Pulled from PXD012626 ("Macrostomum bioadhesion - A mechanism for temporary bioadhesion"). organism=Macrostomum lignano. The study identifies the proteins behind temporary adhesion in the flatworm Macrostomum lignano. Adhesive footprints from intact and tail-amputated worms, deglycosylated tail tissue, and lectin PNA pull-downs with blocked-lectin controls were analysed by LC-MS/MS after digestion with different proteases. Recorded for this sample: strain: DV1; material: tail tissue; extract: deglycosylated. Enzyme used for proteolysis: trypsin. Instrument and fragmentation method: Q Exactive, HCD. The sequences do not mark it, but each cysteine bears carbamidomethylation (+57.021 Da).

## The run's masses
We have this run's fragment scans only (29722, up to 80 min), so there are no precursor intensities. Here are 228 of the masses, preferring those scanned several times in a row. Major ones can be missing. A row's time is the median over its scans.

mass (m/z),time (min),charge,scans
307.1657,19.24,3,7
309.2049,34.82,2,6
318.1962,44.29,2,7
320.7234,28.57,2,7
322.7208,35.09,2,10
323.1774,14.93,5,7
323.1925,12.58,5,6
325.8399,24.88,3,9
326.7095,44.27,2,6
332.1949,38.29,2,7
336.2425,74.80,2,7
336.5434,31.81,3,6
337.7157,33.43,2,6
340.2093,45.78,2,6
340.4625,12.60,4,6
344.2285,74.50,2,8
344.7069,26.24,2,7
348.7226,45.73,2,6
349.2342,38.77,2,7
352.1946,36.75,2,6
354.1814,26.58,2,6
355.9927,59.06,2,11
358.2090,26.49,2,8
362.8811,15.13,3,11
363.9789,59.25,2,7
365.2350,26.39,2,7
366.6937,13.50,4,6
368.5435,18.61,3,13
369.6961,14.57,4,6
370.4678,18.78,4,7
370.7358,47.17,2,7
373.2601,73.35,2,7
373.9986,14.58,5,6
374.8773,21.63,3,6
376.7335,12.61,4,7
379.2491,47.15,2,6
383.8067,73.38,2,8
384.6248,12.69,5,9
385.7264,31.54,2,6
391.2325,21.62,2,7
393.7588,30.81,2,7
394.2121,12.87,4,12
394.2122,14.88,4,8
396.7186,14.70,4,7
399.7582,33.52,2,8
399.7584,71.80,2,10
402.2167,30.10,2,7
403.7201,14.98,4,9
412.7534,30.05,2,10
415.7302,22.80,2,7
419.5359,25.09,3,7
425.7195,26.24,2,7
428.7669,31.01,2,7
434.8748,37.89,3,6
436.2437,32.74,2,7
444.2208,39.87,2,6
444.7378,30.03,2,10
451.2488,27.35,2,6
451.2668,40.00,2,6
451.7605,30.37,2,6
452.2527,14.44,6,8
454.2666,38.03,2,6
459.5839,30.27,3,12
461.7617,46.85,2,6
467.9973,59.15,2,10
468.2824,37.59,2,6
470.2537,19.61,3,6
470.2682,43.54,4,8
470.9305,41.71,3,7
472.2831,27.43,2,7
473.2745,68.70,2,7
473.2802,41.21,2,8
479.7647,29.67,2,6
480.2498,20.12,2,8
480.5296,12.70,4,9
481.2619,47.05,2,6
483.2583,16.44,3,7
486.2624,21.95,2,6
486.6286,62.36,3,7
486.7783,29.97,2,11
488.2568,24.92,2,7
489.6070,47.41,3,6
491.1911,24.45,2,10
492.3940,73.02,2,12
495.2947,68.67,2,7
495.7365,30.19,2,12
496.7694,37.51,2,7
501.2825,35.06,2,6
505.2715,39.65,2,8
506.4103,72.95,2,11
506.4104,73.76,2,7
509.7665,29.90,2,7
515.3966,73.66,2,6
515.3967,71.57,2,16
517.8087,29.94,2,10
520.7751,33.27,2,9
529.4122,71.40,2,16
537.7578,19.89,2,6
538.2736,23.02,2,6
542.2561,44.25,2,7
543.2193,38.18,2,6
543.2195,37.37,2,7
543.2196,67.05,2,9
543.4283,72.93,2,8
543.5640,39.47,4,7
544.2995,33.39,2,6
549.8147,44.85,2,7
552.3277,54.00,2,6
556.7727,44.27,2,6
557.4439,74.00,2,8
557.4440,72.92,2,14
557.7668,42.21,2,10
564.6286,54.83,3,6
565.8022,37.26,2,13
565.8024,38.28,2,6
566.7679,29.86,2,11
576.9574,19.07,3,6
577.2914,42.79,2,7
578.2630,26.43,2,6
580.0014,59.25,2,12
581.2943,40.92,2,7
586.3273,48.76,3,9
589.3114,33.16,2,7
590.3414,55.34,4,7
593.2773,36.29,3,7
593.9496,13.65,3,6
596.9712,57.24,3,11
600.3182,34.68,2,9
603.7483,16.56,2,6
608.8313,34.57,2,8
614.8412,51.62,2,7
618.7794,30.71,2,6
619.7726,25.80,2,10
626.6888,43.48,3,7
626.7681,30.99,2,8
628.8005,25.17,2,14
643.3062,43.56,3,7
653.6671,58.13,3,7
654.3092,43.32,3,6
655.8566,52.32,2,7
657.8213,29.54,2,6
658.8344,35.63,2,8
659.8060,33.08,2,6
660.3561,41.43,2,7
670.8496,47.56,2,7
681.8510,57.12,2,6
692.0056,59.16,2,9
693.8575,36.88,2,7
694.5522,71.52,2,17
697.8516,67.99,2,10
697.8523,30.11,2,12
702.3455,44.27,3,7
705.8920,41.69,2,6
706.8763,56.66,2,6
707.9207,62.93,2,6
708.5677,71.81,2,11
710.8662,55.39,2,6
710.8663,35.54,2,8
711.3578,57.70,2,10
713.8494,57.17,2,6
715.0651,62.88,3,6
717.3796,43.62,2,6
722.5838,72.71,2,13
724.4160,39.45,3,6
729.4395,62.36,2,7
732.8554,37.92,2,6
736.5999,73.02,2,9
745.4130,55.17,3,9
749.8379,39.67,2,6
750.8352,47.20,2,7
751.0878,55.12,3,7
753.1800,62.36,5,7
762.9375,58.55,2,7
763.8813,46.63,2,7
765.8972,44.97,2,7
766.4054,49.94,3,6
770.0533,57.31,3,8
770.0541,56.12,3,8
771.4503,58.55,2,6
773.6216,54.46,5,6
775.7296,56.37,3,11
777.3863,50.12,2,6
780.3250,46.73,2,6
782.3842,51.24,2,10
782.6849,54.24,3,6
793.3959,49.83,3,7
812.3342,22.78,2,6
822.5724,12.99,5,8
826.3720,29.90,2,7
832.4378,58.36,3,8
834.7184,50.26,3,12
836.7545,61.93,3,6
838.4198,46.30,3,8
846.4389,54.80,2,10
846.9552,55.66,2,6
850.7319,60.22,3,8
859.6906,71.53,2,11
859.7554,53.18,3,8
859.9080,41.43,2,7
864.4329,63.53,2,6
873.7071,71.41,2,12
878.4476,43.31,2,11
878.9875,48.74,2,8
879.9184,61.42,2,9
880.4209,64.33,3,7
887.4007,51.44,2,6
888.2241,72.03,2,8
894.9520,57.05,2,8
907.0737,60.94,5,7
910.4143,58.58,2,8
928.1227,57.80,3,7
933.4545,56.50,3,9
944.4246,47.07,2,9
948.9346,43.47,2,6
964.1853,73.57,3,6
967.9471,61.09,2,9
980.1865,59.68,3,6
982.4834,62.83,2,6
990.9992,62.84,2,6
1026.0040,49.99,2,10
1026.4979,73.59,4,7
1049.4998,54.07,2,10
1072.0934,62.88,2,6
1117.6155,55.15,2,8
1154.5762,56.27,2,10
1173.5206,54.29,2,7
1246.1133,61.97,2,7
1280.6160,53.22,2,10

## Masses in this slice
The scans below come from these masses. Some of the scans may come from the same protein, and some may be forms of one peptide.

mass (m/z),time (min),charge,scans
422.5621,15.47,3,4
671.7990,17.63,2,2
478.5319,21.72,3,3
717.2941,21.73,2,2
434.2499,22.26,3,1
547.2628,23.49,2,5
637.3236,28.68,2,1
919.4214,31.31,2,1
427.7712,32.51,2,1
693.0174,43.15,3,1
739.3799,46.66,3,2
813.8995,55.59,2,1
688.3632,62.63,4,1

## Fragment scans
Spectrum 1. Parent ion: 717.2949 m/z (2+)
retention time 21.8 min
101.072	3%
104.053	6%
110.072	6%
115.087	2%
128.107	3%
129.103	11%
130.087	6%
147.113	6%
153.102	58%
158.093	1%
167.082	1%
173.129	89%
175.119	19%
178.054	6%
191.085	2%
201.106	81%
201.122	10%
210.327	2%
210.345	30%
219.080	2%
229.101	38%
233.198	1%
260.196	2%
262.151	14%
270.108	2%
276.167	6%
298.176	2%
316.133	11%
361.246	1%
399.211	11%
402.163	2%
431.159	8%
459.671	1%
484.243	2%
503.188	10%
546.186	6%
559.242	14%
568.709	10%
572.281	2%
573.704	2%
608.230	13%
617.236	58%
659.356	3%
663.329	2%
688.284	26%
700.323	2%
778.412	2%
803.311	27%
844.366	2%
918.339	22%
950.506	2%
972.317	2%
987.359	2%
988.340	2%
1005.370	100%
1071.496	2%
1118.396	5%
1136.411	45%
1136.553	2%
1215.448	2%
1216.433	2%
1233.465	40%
Shortlist: {"SIPMSDDECHSR": "high, 99%"}
Protein: WSC domain-containing protein (BOX15_Mlig012890g2, A0A267F8E5)
Labelled peaks:
m/z 104.053: M immonium
m/z 110.072: H immonium
m/z 158.093: y1-NH3
m/z 173.129: a2
m/z 175.119: y1
m/z 191.085: internal MS-CO
m/z 201.106: internal PM-CO
m/z 201.122: b2
m/z 219.080: internal MS
m/z 229.101: internal PM
m/z 262.151: y2
m/z 298.176: b3
m/z 316.133: internal PMS
m/z 399.211: y3
m/z 402.163: y6 2+
m/z 431.159: internal PMSD
m/z 459.671: y7 2+
m/z 503.188: y8 2+
m/z 546.186: internal PMSDD
m/z 559.242: y4
m/z 568.709: y9 2+
m/z 608.230: y10-H2O 2+
m/z 617.236: y10 2+
m/z 688.284: y5
m/z 803.311: y6
m/z 918.339: y7
m/z 987.359: y8-H2O
m/z 988.340: y8-NH3
m/z 1005.370: y8
m/z 1118.396: y9-H2O
m/z 1136.411: y9
m/z 1215.448: y10-H2O
m/z 1216.433: y10-NH3
m/z 1233.465: y10

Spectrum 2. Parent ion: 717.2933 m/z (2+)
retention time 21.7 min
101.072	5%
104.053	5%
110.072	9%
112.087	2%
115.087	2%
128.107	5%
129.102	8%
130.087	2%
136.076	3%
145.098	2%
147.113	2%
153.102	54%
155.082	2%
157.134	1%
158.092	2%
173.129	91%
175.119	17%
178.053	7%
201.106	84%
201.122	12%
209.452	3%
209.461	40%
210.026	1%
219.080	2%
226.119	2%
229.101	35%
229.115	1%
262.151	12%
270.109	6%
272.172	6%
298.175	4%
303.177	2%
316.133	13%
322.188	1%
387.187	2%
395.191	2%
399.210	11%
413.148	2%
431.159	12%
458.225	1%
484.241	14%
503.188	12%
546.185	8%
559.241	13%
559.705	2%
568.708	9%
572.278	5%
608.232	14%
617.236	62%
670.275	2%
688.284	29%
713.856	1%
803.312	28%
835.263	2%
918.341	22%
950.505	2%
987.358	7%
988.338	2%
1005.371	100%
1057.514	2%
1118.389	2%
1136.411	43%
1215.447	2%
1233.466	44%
The same precursor as scan 1 and at about the same time. Shared peaks include that scan's y6, y7, y8, y8 2+, y9, y9 2+, y10 and y10 2+.
Shortlist: {"SIPMSDDECHSR": "high, 99%"}
Protein: WSC domain-containing protein (BOX15_Mlig012890g2, A0A267F8E5)
Labelled peaks:
m/z 104.053: M immonium
m/z 110.072: H immonium
m/z 112.087: R-NH3 immonium
m/z 158.092: y1-NH3
m/z 173.129: a2
m/z 175.119: y1
m/z 201.106: internal PM-CO
m/z 201.122: b2
m/z 219.080: internal MS
m/z 229.101: internal PM
m/z 262.151: y2
m/z 298.175: b3
m/z 316.133: internal PMS
m/z 399.210: y3
m/z 431.159: internal PMSD
m/z 503.188: y8 2+
m/z 546.185: internal PMSDD
m/z 559.241: y4
m/z 559.705: y9-H2O 2+
m/z 568.708: y9 2+
m/z 608.232: y10-H2O 2+
m/z 617.236: y10 2+
m/z 670.275: y5-H2O
m/z 688.284: y5
m/z 803.312: y6
m/z 918.341: y7
m/z 987.358: y8-H2O
m/z 988.338: y8-NH3
m/z 1005.371: y8
m/z 1136.411: y9
m/z 1215.447: y10-H2O
m/z 1233.466: y10

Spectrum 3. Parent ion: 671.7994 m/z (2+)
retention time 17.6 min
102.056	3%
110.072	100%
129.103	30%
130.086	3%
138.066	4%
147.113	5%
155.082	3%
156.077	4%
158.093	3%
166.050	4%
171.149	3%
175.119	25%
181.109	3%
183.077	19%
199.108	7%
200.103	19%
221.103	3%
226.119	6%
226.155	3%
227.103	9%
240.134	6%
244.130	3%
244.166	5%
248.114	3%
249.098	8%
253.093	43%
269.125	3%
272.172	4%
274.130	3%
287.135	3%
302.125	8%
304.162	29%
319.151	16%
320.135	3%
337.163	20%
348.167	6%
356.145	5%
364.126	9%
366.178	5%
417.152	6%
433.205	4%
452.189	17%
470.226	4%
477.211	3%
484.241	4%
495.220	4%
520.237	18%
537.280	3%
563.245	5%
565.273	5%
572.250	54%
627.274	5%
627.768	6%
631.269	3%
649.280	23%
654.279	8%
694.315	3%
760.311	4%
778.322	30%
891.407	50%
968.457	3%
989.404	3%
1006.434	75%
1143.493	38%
Shortlist: {"AQHDLEESEER": "high, 99%"}
Protein: Paramyosin (A0A1I8JI03)
Labelled peaks:
m/z 102.056: E immonium
m/z 110.072: H immonium
m/z 158.093: y1-NH3
m/z 175.119: y1
m/z 183.077: b2-NH3
m/z 200.103: b2
m/z 253.093: internal HD
m/z 287.135: y2-NH3
m/z 304.162: y2
m/z 319.151: b3-H2O
m/z 320.135: b3-NH3
m/z 337.163: b3
m/z 366.178: internal HDL
m/z 433.205: y3
m/z 452.189: b4
m/z 495.220: internal HDLE
m/z 520.237: y4
m/z 537.280: a5
m/z 563.245: y9-H2O 2+
m/z 565.273: b5
m/z 572.250: y9 2+
m/z 627.274: y10-H2O 2+
m/z 627.768: y10-NH3 2+
m/z 631.269: y5-H2O
m/z 649.280: y5
m/z 694.315: b6
m/z 760.311: y6-H2O
m/z 778.322: y6
m/z 891.407: y7
m/z 989.404: y8-NH3
m/z 1006.434: y8
m/z 1143.493: y9

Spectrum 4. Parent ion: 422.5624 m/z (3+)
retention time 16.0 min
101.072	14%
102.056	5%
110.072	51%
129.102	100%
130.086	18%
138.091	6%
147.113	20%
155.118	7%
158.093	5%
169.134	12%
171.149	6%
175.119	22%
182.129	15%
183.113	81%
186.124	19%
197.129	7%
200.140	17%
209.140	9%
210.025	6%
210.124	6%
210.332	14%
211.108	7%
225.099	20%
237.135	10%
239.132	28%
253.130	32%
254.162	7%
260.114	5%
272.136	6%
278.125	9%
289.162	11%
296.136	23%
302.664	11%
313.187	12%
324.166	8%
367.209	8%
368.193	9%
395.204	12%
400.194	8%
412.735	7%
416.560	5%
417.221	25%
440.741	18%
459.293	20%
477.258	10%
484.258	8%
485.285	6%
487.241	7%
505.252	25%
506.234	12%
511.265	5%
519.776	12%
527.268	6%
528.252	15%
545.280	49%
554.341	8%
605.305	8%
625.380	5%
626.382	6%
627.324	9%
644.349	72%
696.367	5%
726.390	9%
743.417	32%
Shortlist: {"QVASHVVQQNR": "high, 99%"}
Protein: 4-hydroxyphenylpyruvate dioxygenase (A0A1I8IMR3)
Labelled peaks:
m/z 101.072: a1
m/z 110.072: H immonium
m/z 158.093: y1-NH3
m/z 175.119: y1
m/z 200.140: a2
m/z 209.140: internal HV-CO
m/z 210.124: b2-H2O
m/z 211.108: b2-NH3
m/z 225.099: internal SH
m/z 237.135: internal HV
m/z 253.130: b5-H2O 2+
m/z 272.136: y2-NH3
m/z 278.125: internal ASH-H2O
m/z 289.162: y2
m/z 296.136: internal ASH
m/z 302.664: b6-H2O 2+
m/z 324.166: internal SHV
m/z 368.193: b4-H2O
m/z 395.204: internal VASH
m/z 400.194: y3-NH3
m/z 416.560: p-H2O 3+
m/z 417.221: y3
m/z 440.741: y7 2+
m/z 484.258: y8 2+
m/z 505.252: b5-H2O
m/z 506.234: b5-NH3
m/z 511.265: y9-NH3 2+
m/z 519.776: y9 2+
m/z 527.268: y4-H2O
m/z 528.252: y4-NH3
m/z 545.280: y4
m/z 605.305: b6-NH3
m/z 627.324: y5-NH3
m/z 644.349: y5
m/z 726.390: y6-NH3
m/z 743.417: y6

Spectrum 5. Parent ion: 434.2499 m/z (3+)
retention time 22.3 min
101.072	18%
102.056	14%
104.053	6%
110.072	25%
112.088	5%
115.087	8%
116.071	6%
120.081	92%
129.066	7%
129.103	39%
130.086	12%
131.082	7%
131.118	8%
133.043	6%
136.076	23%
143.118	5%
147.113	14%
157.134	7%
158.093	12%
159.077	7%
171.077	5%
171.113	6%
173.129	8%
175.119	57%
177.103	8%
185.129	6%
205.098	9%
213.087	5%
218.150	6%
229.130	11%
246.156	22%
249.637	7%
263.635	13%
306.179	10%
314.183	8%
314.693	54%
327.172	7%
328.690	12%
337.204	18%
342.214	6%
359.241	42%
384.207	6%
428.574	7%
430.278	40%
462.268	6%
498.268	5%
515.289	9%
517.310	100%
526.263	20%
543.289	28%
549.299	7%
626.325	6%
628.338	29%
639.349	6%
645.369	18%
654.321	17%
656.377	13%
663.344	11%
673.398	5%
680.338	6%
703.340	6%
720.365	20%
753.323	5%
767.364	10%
Shortlist: {"KREELQSALAR": "high, 99%"}
Protein: Prefoldin subunit 6 (BOX15_Mlig032216g1, A0A267EN28)
Labelled peaks:
m/z 101.072: Q immonium
m/z 102.056: E immonium
m/z 112.088: R-NH3 immonium
m/z 131.082: internal SA-CO
m/z 157.134: internal AL-CO
m/z 158.093: y1-NH3
m/z 159.077: internal SA
m/z 175.119: y1
m/z 185.129: internal AL
m/z 229.130: y2-NH3
m/z 246.156: y2
m/z 263.635: b4-NH3 2+
m/z 314.183: y6-H2O 2+
m/z 328.690: b5 2+
m/z 342.214: y3-NH3
m/z 359.241: y3
m/z 384.207: b6-NH3 2+
m/z 428.574: p-NH3 3+
m/z 430.278: y4
m/z 517.310: y5
m/z 526.263: b4-NH3
m/z 543.289: b4
m/z 628.338: y6-NH3
m/z 639.349: b5-NH3
m/z 645.369: y6
m/z 656.377: b5

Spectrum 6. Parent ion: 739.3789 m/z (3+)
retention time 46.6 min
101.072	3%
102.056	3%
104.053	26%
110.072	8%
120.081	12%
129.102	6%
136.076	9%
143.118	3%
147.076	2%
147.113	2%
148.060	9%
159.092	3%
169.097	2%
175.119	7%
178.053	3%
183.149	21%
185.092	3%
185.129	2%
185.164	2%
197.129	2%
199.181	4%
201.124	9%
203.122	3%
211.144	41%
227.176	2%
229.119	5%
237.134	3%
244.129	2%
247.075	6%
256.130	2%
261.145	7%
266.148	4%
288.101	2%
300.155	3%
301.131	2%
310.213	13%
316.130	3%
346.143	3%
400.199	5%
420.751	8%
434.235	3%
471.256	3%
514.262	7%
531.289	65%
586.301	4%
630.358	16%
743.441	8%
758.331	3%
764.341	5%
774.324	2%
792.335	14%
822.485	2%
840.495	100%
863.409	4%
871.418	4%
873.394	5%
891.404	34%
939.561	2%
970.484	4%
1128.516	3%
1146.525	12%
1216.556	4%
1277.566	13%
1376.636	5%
Shortlist: {"SSMSVYHVPSAMVPLVPATSR": "high, 99%"}
Protein: WSC domain-containing protein (BOX15_Mlig012890g2, A0A267F8E5)
Labelled peaks:
m/z 104.053: M immonium
m/z 110.072: H immonium
m/z 136.076: Y immonium
m/z 147.076: a2
m/z 169.097: internal PA
m/z 175.119: y1
m/z 183.149: internal PL-CO
m/z 185.092: internal PS
m/z 197.129: internal VP
m/z 211.144: internal PL
m/z 237.134: internal HV
m/z 256.130: internal PSA
m/z 266.148: y5 2+
m/z 288.101: b3-H2O
m/z 301.131: internal YH
m/z 310.213: internal VPL
m/z 400.199: internal VYH
m/z 420.751: y8 2+
m/z 434.235: y4
m/z 514.262: y5-NH3
m/z 531.289: y5
m/z 630.358: y6
m/z 743.441: y7
m/z 764.341: a7
m/z 774.324: b7-H2O
m/z 792.335: b7
m/z 822.485: y8-H2O
m/z 840.495: y8
m/z 863.409: a8
m/z 873.394: b8-H2O
m/z 891.404: b8
m/z 939.561: y9
m/z 1128.516: b11-H2O
m/z 1146.525: b11
m/z 1277.566: b12
m/z 1376.636: b13
Apparently also in the isolation window: DKVEGNDLVMDLE (2+, m/z 738.85): y1 148.060, b2 244.129, y2 261.145, b7 758.331, b8 871.418, b9 970.484, b11 1216.556

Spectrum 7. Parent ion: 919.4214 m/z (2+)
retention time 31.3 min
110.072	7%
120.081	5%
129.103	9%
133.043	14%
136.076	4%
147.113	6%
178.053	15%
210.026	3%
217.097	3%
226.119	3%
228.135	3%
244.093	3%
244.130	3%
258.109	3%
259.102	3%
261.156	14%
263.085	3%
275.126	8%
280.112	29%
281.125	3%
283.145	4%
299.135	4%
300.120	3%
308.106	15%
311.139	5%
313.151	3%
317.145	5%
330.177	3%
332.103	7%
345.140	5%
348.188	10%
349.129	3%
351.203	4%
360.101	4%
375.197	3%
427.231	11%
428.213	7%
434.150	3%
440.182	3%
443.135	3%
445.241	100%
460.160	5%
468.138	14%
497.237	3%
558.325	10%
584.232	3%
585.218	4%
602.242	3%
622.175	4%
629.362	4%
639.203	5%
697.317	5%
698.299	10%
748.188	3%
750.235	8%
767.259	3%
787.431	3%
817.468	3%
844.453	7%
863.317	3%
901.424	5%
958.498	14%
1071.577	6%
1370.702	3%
Shortlist: {"CFCGNQINGGTALPSNK": "high, 99%"}
Protein: WSC domain-containing protein (BOX15_Mlig012890g2, A0A267F8E5)
Labelled peaks:
m/z 120.081: F immonium
m/z 129.103: y1-H2O
m/z 133.043: a1
m/z 147.113: y1
m/z 228.135: internal IN
m/z 244.130: y2-NH3
m/z 261.156: y2
m/z 280.112: a2
m/z 281.125: internal PSN-H2O
m/z 299.135: internal PSN
m/z 308.106: b2
m/z 330.177: y3-H2O
m/z 332.103: internal CGN
m/z 348.188: y3
m/z 427.231: y4-H2O
m/z 428.213: y4-NH3
m/z 445.241: y4
m/z 460.160: internal CGNQ
m/z 468.138: b3
m/z 558.325: y5
m/z 622.175: b5-NH3
m/z 629.362: y6
m/z 639.203: b5
m/z 750.235: b6-NH3
m/z 767.259: b6
m/z 787.431: y8
m/z 844.453: y9
m/z 863.317: b7-NH3
m/z 958.498: y10
m/z 1071.577: y11
m/z 1370.702: y14

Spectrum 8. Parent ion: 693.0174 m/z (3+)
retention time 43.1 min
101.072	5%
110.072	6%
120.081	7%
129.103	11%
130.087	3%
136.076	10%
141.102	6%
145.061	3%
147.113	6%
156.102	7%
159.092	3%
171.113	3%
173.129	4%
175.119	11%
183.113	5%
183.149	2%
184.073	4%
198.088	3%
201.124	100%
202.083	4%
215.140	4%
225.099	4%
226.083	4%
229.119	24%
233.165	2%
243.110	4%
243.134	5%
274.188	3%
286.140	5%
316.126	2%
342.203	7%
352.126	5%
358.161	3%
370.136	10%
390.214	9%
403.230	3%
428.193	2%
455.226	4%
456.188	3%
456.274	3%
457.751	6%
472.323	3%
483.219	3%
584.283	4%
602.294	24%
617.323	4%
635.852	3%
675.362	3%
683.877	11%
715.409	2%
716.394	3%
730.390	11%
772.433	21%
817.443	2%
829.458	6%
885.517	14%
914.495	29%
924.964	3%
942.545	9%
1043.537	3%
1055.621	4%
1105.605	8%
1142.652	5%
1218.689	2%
Shortlist: {"DIGSGNSNNLYLVKPDGWK": "high, 99%"}
Protein: proteasome endopeptidase complex (BOX15_Mlig028649g3, A0A267DC85)
Labelled peaks:
m/z 129.103: y1-H2O
m/z 130.087: y1-NH3
m/z 136.076: Y immonium
m/z 145.061: internal GS
m/z 147.113: y1
m/z 159.092: W immonium
m/z 171.113: internal IG
m/z 184.073: internal NS-H2O
m/z 201.124: a2
m/z 202.083: internal NS
m/z 229.119: b2
m/z 286.140: b3
m/z 316.126: internal NSN
m/z 390.214: y3
m/z 456.188: internal PDGW
m/z 584.283: y5-H2O
m/z 602.294: y5
m/z 730.390: y6
m/z 829.458: y7
m/z 924.964: y17 2+
m/z 942.545: y8
m/z 1105.605: y9
m/z 1218.689: y10

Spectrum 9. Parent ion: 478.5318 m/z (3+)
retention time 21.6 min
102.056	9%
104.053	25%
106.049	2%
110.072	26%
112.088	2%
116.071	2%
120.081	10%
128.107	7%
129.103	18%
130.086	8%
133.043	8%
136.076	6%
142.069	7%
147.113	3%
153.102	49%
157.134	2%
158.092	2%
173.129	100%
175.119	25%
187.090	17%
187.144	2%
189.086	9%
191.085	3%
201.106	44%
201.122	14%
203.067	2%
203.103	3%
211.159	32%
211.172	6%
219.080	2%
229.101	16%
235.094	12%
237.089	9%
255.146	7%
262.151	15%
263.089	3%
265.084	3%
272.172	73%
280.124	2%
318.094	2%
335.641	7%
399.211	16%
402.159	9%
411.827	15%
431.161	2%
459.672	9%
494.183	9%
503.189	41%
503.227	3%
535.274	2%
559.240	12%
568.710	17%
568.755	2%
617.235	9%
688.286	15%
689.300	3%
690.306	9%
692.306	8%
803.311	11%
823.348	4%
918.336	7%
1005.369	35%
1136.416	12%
The same neutral mass as scan 2, in a different charge state and at about the same time. Recurring here: scan 2's y5, y6, y7, y8, y8 2+, y9, y9 2+ and y10 2+.
Shortlist: {"SIPMSDDECHSR": "high, 99%"}
Protein: WSC domain-containing protein (BOX15_Mlig012890g2, A0A267F8E5)
Labelled peaks:
m/z 102.056: E immonium
m/z 104.053: M immonium
m/z 110.072: H immonium
m/z 112.088: R-NH3 immonium
m/z 133.043: C(cam) immonium
m/z 158.092: y1-NH3
m/z 173.129: a2
m/z 175.119: y1
m/z 191.085: internal MS-CO
m/z 201.106: internal PM-CO
m/z 201.122: b2
m/z 203.067: internal SD
m/z 219.080: internal MS
m/z 229.101: internal PM
m/z 262.151: y2
m/z 280.124: y4 2+
m/z 318.094: internal SDD
m/z 335.641: y5-H2O 2+
m/z 399.211: y3
m/z 402.159: y6 2+
m/z 411.827: y10 3+
m/z 431.161: internal PMSD
m/z 459.672: y7 2+
m/z 494.183: y8-H2O 2+
m/z 503.189: y8 2+
m/z 559.240: y4
m/z 568.710: y9 2+
m/z 617.235: y10 2+
m/z 688.286: y5
m/z 803.311: y6
m/z 918.336: y7
m/z 1005.369: y8
m/z 1136.416: y9

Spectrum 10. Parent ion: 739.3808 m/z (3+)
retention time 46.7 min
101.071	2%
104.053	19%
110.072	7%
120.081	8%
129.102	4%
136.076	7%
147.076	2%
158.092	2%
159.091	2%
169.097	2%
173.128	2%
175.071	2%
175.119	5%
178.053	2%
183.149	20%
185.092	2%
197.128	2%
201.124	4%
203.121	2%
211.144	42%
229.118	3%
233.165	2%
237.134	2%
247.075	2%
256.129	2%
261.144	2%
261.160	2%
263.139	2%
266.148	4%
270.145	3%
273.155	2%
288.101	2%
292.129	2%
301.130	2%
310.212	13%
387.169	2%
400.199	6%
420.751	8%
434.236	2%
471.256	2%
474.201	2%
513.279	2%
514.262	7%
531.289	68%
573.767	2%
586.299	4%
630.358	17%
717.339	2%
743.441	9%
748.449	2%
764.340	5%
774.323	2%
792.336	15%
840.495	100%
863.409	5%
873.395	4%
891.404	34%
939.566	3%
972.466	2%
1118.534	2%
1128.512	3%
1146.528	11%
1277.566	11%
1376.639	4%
The same precursor as scan 6 and at about the same time. Shared peaks include scan 6's y4, y5, y5 2+, y6, y7, y8, y8 2+ and y9.
Shortlist: {"SSMSVYHVPSAMVPLVPATSR": "high, 99%"}
Protein: WSC domain-containing protein (BOX15_Mlig012890g2, A0A267F8E5)
Labelled peaks:
m/z 104.053: M immonium
m/z 110.072: H immonium
m/z 136.076: Y immonium
m/z 147.076: a2
m/z 158.092: y1-NH3
m/z 169.097: internal PA
m/z 175.071: b2
m/z 175.119: y1
m/z 183.149: internal PL-CO
m/z 185.092: internal PS
m/z 197.128: internal VP
m/z 211.144: internal PL
m/z 237.134: internal HV
m/z 256.129: internal PSA
m/z 263.139: internal VY
m/z 266.148: y5 2+
m/z 270.145: internal PAT
m/z 288.101: b3-H2O
m/z 301.130: internal YH
m/z 310.212: internal VPL
m/z 387.169: internal PSAM
m/z 400.199: internal VYH
m/z 420.751: y8 2+
m/z 434.236: y4
m/z 474.201: b5-H2O
m/z 513.279: y5-H2O
m/z 514.262: y5-NH3
m/z 531.289: y5
m/z 573.767: b11 2+
m/z 630.358: y6
m/z 743.441: y7
m/z 764.340: a7
m/z 774.323: b7-H2O
m/z 792.336: b7
m/z 840.495: y8
m/z 863.409: a8
m/z 873.395: b8-H2O
m/z 891.404: b8
m/z 939.566: y9
m/z 1118.534: a11
m/z 1128.512: b11-H2O
m/z 1146.528: b11
m/z 1277.566: b12
m/z 1376.639: b13

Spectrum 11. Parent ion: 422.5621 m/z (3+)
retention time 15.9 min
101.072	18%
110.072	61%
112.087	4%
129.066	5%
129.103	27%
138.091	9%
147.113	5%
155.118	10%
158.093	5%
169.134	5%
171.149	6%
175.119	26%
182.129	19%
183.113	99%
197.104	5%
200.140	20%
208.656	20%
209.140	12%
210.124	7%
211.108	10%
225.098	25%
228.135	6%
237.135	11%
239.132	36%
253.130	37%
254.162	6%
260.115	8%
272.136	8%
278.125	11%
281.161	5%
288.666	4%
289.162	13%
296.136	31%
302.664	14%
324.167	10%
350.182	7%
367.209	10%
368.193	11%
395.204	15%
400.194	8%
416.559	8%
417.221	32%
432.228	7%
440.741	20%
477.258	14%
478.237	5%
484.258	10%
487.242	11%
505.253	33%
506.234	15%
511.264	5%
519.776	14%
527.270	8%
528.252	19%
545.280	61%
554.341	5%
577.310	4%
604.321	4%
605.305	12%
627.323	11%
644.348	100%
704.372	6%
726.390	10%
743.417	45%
The same precursor as scan 4 and at about the same time. Recurring here: scan 4's y2, y3, y4, y5, y6, y7 2+, y8 2+ and y9 2+.
Shortlist: {"QVASHVVQQNR": "high, 99%"}
Protein: 4-hydroxyphenylpyruvate dioxygenase (A0A1I8IMR3)
Labelled peaks:
m/z 101.072: a1
m/z 110.072: H immonium
m/z 112.087: R-NH3 immonium
m/z 158.093: y1-NH3
m/z 175.119: y1
m/z 197.104: internal SH-CO
m/z 200.140: a2
m/z 209.140: internal HV-CO
m/z 210.124: b2-H2O
m/z 211.108: b2-NH3
m/z 225.098: internal SH
m/z 228.135: b2
m/z 237.135: internal HV
m/z 253.130: b5-H2O 2+
m/z 272.136: y2-NH3
m/z 278.125: internal ASH-H2O
m/z 281.161: b3-H2O
m/z 289.162: y2
m/z 296.136: internal ASH
m/z 302.664: b6-H2O 2+
m/z 324.167: internal SHV
m/z 368.193: b4-H2O
m/z 395.204: internal VASH
m/z 400.194: y3-NH3
m/z 416.559: p-H2O 3+
m/z 417.221: y3
m/z 432.228: y7-NH3 2+
m/z 440.741: y7 2+
m/z 484.258: y8 2+
m/z 505.253: b5-H2O
m/z 506.234: b5-NH3
m/z 511.264: y9-NH3 2+
m/z 519.776: y9 2+
m/z 527.270: y4-H2O
m/z 528.252: y4-NH3
m/z 545.280: y4
m/z 604.321: b6-H2O
m/z 605.305: b6-NH3
m/z 627.323: y5-NH3
m/z 644.348: y5
m/z 704.372: b7-NH3
m/z 726.390: y6-NH3
m/z 743.417: y6

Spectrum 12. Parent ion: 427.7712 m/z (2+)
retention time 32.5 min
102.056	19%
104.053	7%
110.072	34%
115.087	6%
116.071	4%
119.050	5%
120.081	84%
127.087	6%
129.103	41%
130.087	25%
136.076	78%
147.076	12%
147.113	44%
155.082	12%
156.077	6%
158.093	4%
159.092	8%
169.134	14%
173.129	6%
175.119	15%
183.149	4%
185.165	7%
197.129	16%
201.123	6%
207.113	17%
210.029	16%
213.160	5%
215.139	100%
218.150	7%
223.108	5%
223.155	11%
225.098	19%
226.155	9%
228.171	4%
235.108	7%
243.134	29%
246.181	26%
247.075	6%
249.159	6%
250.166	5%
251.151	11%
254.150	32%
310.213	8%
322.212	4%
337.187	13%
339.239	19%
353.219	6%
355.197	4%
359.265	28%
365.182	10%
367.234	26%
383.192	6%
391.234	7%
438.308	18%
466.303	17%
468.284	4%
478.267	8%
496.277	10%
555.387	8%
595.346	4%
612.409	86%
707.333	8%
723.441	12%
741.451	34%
Shortlist: {"LEGPVLVK": "high, 99%"}
Protein: Prefoldin subunit 6 (BOX15_Mlig032216g1, A0A267EN28)
Labelled peaks:
m/z 102.056: E immonium
m/z 129.103: y1-H2O
m/z 130.087: y1-NH3
m/z 147.113: y1
m/z 215.139: a2
m/z 228.171: y2-H2O
m/z 243.134: b2
m/z 246.181: y2
m/z 254.150: internal GPV
m/z 310.213: internal PVL
m/z 359.265: y3
m/z 367.234: internal GPVL
m/z 383.192: internal EGPV
m/z 468.284: a5
m/z 478.267: b5-H2O
m/z 496.277: b5
m/z 555.387: y5
m/z 612.409: y6
m/z 723.441: y7-H2O
m/z 741.451: y7

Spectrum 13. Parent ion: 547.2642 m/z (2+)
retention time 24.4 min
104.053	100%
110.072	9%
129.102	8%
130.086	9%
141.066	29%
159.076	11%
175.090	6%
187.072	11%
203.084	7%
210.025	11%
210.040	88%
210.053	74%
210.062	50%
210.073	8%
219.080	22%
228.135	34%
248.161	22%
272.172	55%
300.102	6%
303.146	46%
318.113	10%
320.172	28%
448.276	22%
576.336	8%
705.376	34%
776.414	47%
Shortlist: {"ADMAEQSLTK": "high, 99%"}
Protein: Paramyosin (A0A1I8JI03)
Labelled peaks:
m/z 104.053: M immonium
m/z 129.102: y1-H2O
m/z 130.086: y1-NH3
m/z 159.076: a2
m/z 187.072: b2
m/z 248.161: y2
m/z 300.102: b3-H2O
m/z 318.113: b3
m/z 448.276: y4
m/z 576.336: y5
m/z 705.376: y6
m/z 776.414: y7

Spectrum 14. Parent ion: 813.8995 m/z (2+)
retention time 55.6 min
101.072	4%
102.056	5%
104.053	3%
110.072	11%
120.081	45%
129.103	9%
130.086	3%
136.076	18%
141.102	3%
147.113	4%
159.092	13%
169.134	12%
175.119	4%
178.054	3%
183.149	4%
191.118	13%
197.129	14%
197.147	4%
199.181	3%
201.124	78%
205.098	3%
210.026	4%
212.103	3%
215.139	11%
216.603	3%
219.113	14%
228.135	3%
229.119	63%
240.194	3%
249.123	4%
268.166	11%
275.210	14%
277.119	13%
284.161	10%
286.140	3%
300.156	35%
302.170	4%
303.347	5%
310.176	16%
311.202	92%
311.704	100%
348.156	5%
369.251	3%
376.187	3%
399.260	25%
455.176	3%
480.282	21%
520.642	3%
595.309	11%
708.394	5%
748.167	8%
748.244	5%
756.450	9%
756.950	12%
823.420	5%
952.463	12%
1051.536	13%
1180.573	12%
Shortlist: {"DIAFEVEDLDGIYK": "high, 99%"}
Protein: 4-hydroxyphenylpyruvate dioxygenase (A0A1I8IMR3)
Labelled peaks:
m/z 102.056: E immonium
m/z 120.081: F immonium
m/z 129.103: y1-H2O
m/z 130.086: y1-NH3
m/z 136.076: Y immonium
m/z 147.113: y1
m/z 191.118: internal AF-CO
m/z 201.124: a2
m/z 219.113: internal AF
m/z 229.119: b2
m/z 249.123: internal FE-CO
m/z 277.119: internal FE
m/z 286.140: internal LDG
m/z 300.156: b3
m/z 310.176: y2
m/z 348.156: internal AFE
m/z 376.187: internal FEV
m/z 480.282: y4
m/z 595.309: y5
m/z 708.394: y6
m/z 823.420: y7
m/z 952.463: y8
m/z 1051.536: y9
m/z 1180.573: y10

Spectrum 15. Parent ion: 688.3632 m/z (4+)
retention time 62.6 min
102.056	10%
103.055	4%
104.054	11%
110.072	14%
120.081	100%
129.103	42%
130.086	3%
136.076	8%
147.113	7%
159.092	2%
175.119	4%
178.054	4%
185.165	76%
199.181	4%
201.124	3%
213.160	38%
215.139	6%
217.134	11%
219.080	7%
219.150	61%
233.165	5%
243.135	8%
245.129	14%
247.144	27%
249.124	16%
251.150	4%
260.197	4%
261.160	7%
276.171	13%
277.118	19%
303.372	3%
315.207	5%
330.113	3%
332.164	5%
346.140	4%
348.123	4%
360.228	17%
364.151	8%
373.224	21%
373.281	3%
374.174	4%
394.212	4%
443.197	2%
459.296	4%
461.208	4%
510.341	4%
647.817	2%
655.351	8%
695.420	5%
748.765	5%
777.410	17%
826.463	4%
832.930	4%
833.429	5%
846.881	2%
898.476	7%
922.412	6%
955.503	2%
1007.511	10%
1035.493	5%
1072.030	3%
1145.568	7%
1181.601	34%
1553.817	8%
Shortlist: {"VIFVFESMLEPFKPEEMGQHLIK via the M+2 peak": "high, 99%"}
Protein: 4-hydroxyphenylpyruvate dioxygenase (A0A1I8IMR3)
Labelled peaks:
m/z 102.056: E immonium
m/z 104.054: M immonium
m/z 110.072: H immonium
m/z 120.081: F immonium
m/z 129.103: y1-H2O
m/z 130.086: y1-NH3
m/z 147.113: y1
m/z 185.165: a2
m/z 213.160: b2
m/z 215.139: internal LE-CO
m/z 217.134: internal PF-CO
m/z 219.080: internal SM
m/z 219.150: internal FV-CO
m/z 233.165: internal IF-CO
m/z 243.135: internal LE
m/z 245.129: internal PF
m/z 247.144: internal FV
m/z 249.124: internal FE-CO
m/z 251.150: internal HL
m/z 260.197: y2
m/z 261.160: internal IF
m/z 276.171: internal FK
m/z 277.118: internal FE
m/z 330.113: internal ESM-H2O
m/z 332.164: internal SML
m/z 346.140: internal FES-H2O
m/z 348.123: internal ESM
m/z 360.228: b3
m/z 364.151: internal FES
m/z 373.224: internal PFK
m/z 373.281: y3
m/z 374.174: internal MLE
m/z 394.212: internal FVF
m/z 459.296: b4
m/z 461.208: internal ESML
m/z 510.341: y4
m/z 655.351: y11 2+
m/z 695.420: y6
m/z 777.410: y13 2+
m/z 826.463: y7
m/z 898.476: y15 2+
m/z 955.503: y8
m/z 1007.511: y17 2+
m/z 1072.030: y18 2+
m/z 1145.568: y19 2+
m/z 1181.601: y10
m/z 1553.817: y13

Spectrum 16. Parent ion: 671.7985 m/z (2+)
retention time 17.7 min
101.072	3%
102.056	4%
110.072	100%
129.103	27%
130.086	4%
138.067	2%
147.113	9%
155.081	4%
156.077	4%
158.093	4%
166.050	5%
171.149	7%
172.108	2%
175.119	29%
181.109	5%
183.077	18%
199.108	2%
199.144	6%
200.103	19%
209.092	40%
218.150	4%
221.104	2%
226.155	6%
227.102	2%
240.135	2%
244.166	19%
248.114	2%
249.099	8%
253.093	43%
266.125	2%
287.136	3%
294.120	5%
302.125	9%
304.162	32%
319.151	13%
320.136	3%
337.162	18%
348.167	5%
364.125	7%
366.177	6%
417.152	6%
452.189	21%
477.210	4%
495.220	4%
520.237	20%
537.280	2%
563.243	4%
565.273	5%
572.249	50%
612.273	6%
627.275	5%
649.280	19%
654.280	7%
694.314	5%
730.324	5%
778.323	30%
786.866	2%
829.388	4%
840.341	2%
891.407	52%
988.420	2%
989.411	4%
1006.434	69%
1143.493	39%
Same precursor as scan 3 and at about the same time. Recurring here: scan 3's y2, y4, y5, y6, y7, y8, y9 and y9 2+.
Shortlist: {"AQHDLEESEER": "high, 99%"}
Protein: Paramyosin (A0A1I8JI03)
Labelled peaks:
m/z 101.072: Q immonium
m/z 102.056: E immonium
m/z 110.072: H immonium
m/z 158.093: y1-NH3
m/z 172.108: a2
m/z 175.119: y1
m/z 183.077: b2-NH3
m/z 200.103: b2
m/z 253.093: internal HD
m/z 266.125: internal QH
m/z 287.136: y2-NH3
m/z 304.162: y2
m/z 319.151: b3-H2O
m/z 320.136: b3-NH3
m/z 337.162: b3
m/z 366.177: internal HDL
m/z 452.189: b4
m/z 495.220: internal HDLE
m/z 520.237: y4
m/z 537.280: a5
m/z 563.243: y9-H2O 2+
m/z 565.273: b5
m/z 572.249: y9 2+
m/z 627.275: y10-H2O 2+
m/z 649.280: y5
m/z 694.314: b6
m/z 778.323: y6
m/z 891.407: y7
m/z 988.420: y8-H2O
m/z 989.411: y8-NH3
m/z 1006.434: y8
m/z 1143.493: y9

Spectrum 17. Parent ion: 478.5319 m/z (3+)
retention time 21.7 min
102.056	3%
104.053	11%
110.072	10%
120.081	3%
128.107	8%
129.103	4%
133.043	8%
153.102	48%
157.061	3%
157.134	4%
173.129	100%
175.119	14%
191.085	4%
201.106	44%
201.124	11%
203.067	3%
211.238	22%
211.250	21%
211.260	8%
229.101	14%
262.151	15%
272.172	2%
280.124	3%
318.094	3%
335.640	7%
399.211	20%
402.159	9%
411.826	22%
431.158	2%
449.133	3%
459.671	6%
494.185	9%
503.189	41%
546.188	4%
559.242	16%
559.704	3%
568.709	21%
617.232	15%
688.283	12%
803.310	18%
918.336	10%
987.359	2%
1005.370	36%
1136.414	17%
Same precursor as scan 9 and at about the same time. Recurring here: scan 9's y7, y7 2+, y8, y8 2+, y9, y9 2+, y10 2+ and y10 3+.
Shortlist: {"SIPMSDDECHSR": "high, 99%"}
Protein: WSC domain-containing protein (BOX15_Mlig012890g2, A0A267F8E5)
Labelled peaks:
m/z 102.056: E immonium
m/z 104.053: M immonium
m/z 110.072: H immonium
m/z 133.043: C(cam) immonium
m/z 173.129: a2
m/z 175.119: y1
m/z 201.106: internal PM-CO
m/z 201.124: b2
m/z 203.067: internal SD
m/z 229.101: internal PM
m/z 262.151: y2
m/z 280.124: y4 2+
m/z 318.094: internal SDD
m/z 335.640: y5-H2O 2+
m/z 399.211: y3
m/z 402.159: y6 2+
m/z 411.826: y10 3+
m/z 431.158: internal PMSD
m/z 449.133: internal MSDD
m/z 459.671: y7 2+
m/z 494.185: y8-H2O 2+
m/z 503.189: y8 2+
m/z 546.188: internal PMSDD
m/z 559.242: y4
m/z 559.704: y9-H2O 2+
m/z 568.709: y9 2+
m/z 617.232: y10 2+
m/z 688.283: y5
m/z 803.310: y6
m/z 918.336: y7
m/z 987.359: y8-H2O
m/z 1005.370: y8
m/z 1136.414: y9

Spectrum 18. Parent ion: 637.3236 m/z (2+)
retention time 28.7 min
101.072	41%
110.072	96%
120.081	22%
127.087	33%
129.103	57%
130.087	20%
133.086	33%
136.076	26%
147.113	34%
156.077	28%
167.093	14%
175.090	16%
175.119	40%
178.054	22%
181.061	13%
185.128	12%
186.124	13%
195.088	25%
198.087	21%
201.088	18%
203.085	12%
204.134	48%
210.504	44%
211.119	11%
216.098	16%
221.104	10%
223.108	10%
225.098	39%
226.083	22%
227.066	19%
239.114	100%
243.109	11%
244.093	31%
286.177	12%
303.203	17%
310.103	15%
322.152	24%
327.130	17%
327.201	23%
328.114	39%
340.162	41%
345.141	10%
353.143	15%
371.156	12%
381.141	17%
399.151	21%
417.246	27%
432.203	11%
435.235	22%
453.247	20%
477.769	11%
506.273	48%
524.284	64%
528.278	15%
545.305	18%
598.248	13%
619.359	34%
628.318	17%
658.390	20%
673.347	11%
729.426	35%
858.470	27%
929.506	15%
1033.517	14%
Shortlist: {"QDTAEALQNVGK": "high, 99%"}
Protein: Prefoldin subunit 6 (BOX15_Mlig032216g1, A0A267EN28)
Labelled peaks:
m/z 101.072: a1
m/z 129.103: y1-H2O
m/z 130.087: y1-NH3
m/z 147.113: y1
m/z 186.124: y2-H2O
m/z 204.134: y2
m/z 216.098: a2
m/z 226.083: b2-H2O
m/z 227.066: b2-NH3
m/z 244.093: b2
m/z 286.177: y3-NH3
m/z 303.203: y3
m/z 327.130: b3-H2O
m/z 328.114: b3-NH3
m/z 345.141: b3
m/z 399.151: b4-NH3
m/z 417.246: y4
m/z 528.278: y5-NH3
m/z 545.305: y5
m/z 598.248: b6-H2O
m/z 628.318: p-H2O 2+
m/z 658.390: y6
m/z 729.426: y7
m/z 858.470: y8
m/z 929.506: y9

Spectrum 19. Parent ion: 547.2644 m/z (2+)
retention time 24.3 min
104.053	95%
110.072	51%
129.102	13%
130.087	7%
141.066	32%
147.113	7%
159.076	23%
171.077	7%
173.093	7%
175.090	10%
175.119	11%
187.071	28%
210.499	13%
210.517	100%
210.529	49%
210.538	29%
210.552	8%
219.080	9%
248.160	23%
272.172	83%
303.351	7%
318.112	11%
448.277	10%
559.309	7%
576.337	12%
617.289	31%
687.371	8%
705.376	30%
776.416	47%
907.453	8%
The same precursor as scan 13 and at about the same time. Shared peaks include that scan's b2, b3, y2, y4, y5, y6 and y7.
Shortlist: {"ADMAEQSLTK": "high, 99%"}
Protein: Paramyosin (A0A1I8JI03)
Labelled peaks:
m/z 104.053: M immonium
m/z 129.102: y1-H2O
m/z 130.087: y1-NH3
m/z 147.113: y1
m/z 159.076: a2
m/z 187.071: b2
m/z 248.160: y2
m/z 318.112: b3
m/z 448.277: y4
m/z 559.309: y5-NH3
m/z 576.337: y5
m/z 687.371: y6-H2O
m/z 705.376: y6
m/z 776.416: y7
m/z 907.453: y8

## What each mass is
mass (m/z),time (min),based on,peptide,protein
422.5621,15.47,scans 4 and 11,QVASHVVQQNR,4-hydroxyphenylpyruvate dioxygenase (A0A1I8IMR3)
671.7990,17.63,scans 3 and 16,AQHDLEESEER,Paramyosin (A0A1I8JI03)
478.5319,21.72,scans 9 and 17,SIPMSDDECHSR,WSC domain-containing protein (A0A267F8E5)
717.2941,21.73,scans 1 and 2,SIPMSDDECHSR,WSC domain-containing protein (A0A267F8E5)
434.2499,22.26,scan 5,KREELQSALAR,Prefoldin subunit 6 (A0A267EN28)
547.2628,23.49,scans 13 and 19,ADMAEQSLTK,Paramyosin (A0A1I8JI03)
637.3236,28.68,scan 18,QDTAEALQNVGK,Prefoldin subunit 6 (A0A267EN28)
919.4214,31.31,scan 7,CFCGNQINGGTALPSNK,WSC domain-containing protein (A0A267F8E5)
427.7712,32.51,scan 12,LEGPVLVK,Prefoldin subunit 6 (A0A267EN28)
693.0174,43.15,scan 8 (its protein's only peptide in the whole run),DIGSGNSNNLYLVKPDGWK,proteasome endopeptidase complex (A0A267DC85) (rests on one peptide)
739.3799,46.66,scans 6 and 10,SSMSVYHVPSAMVPLVPATSR,WSC domain-containing protein (A0A267F8E5)
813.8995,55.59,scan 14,DIAFEVEDLDGIYK,4-hydroxyphenylpyruvate dioxygenase (A0A1I8IMR3)
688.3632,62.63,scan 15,VIFVFESMLEPFKPEEMGQHLIK via the M+2 peak,4-hydroxyphenylpyruvate dioxygenase (A0A1I8IMR3)

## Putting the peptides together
- Scans 1, 2, 6, 7, 9, 10 and 17: 3 peptides of WSC domain-containing protein (BOX15_Mlig012890g2, A0A267F8E5). These scans cover residues 78-89, 102-122 and 171-187 of its 219 residues.
- Scans 3, 13, 16 and 19: 2 peptides of Paramyosin (A0A1I8JI03). These scans cover residues 1925-1945 of its 1988 residues.
- Scans 4, 11, 14 and 15: 3 peptides of 4-hydroxyphenylpyruvate dioxygenase (A0A1I8IMR3). These scans cover residues 664-697 and 704-717 of its 1207 residues.
- Scans 5, 12 and 18: 3 peptides of Prefoldin subunit 6 (BOX15_Mlig032216g1, A0A267EN28). These scans cover residues 53-72 and 94-104 of its 119 residues.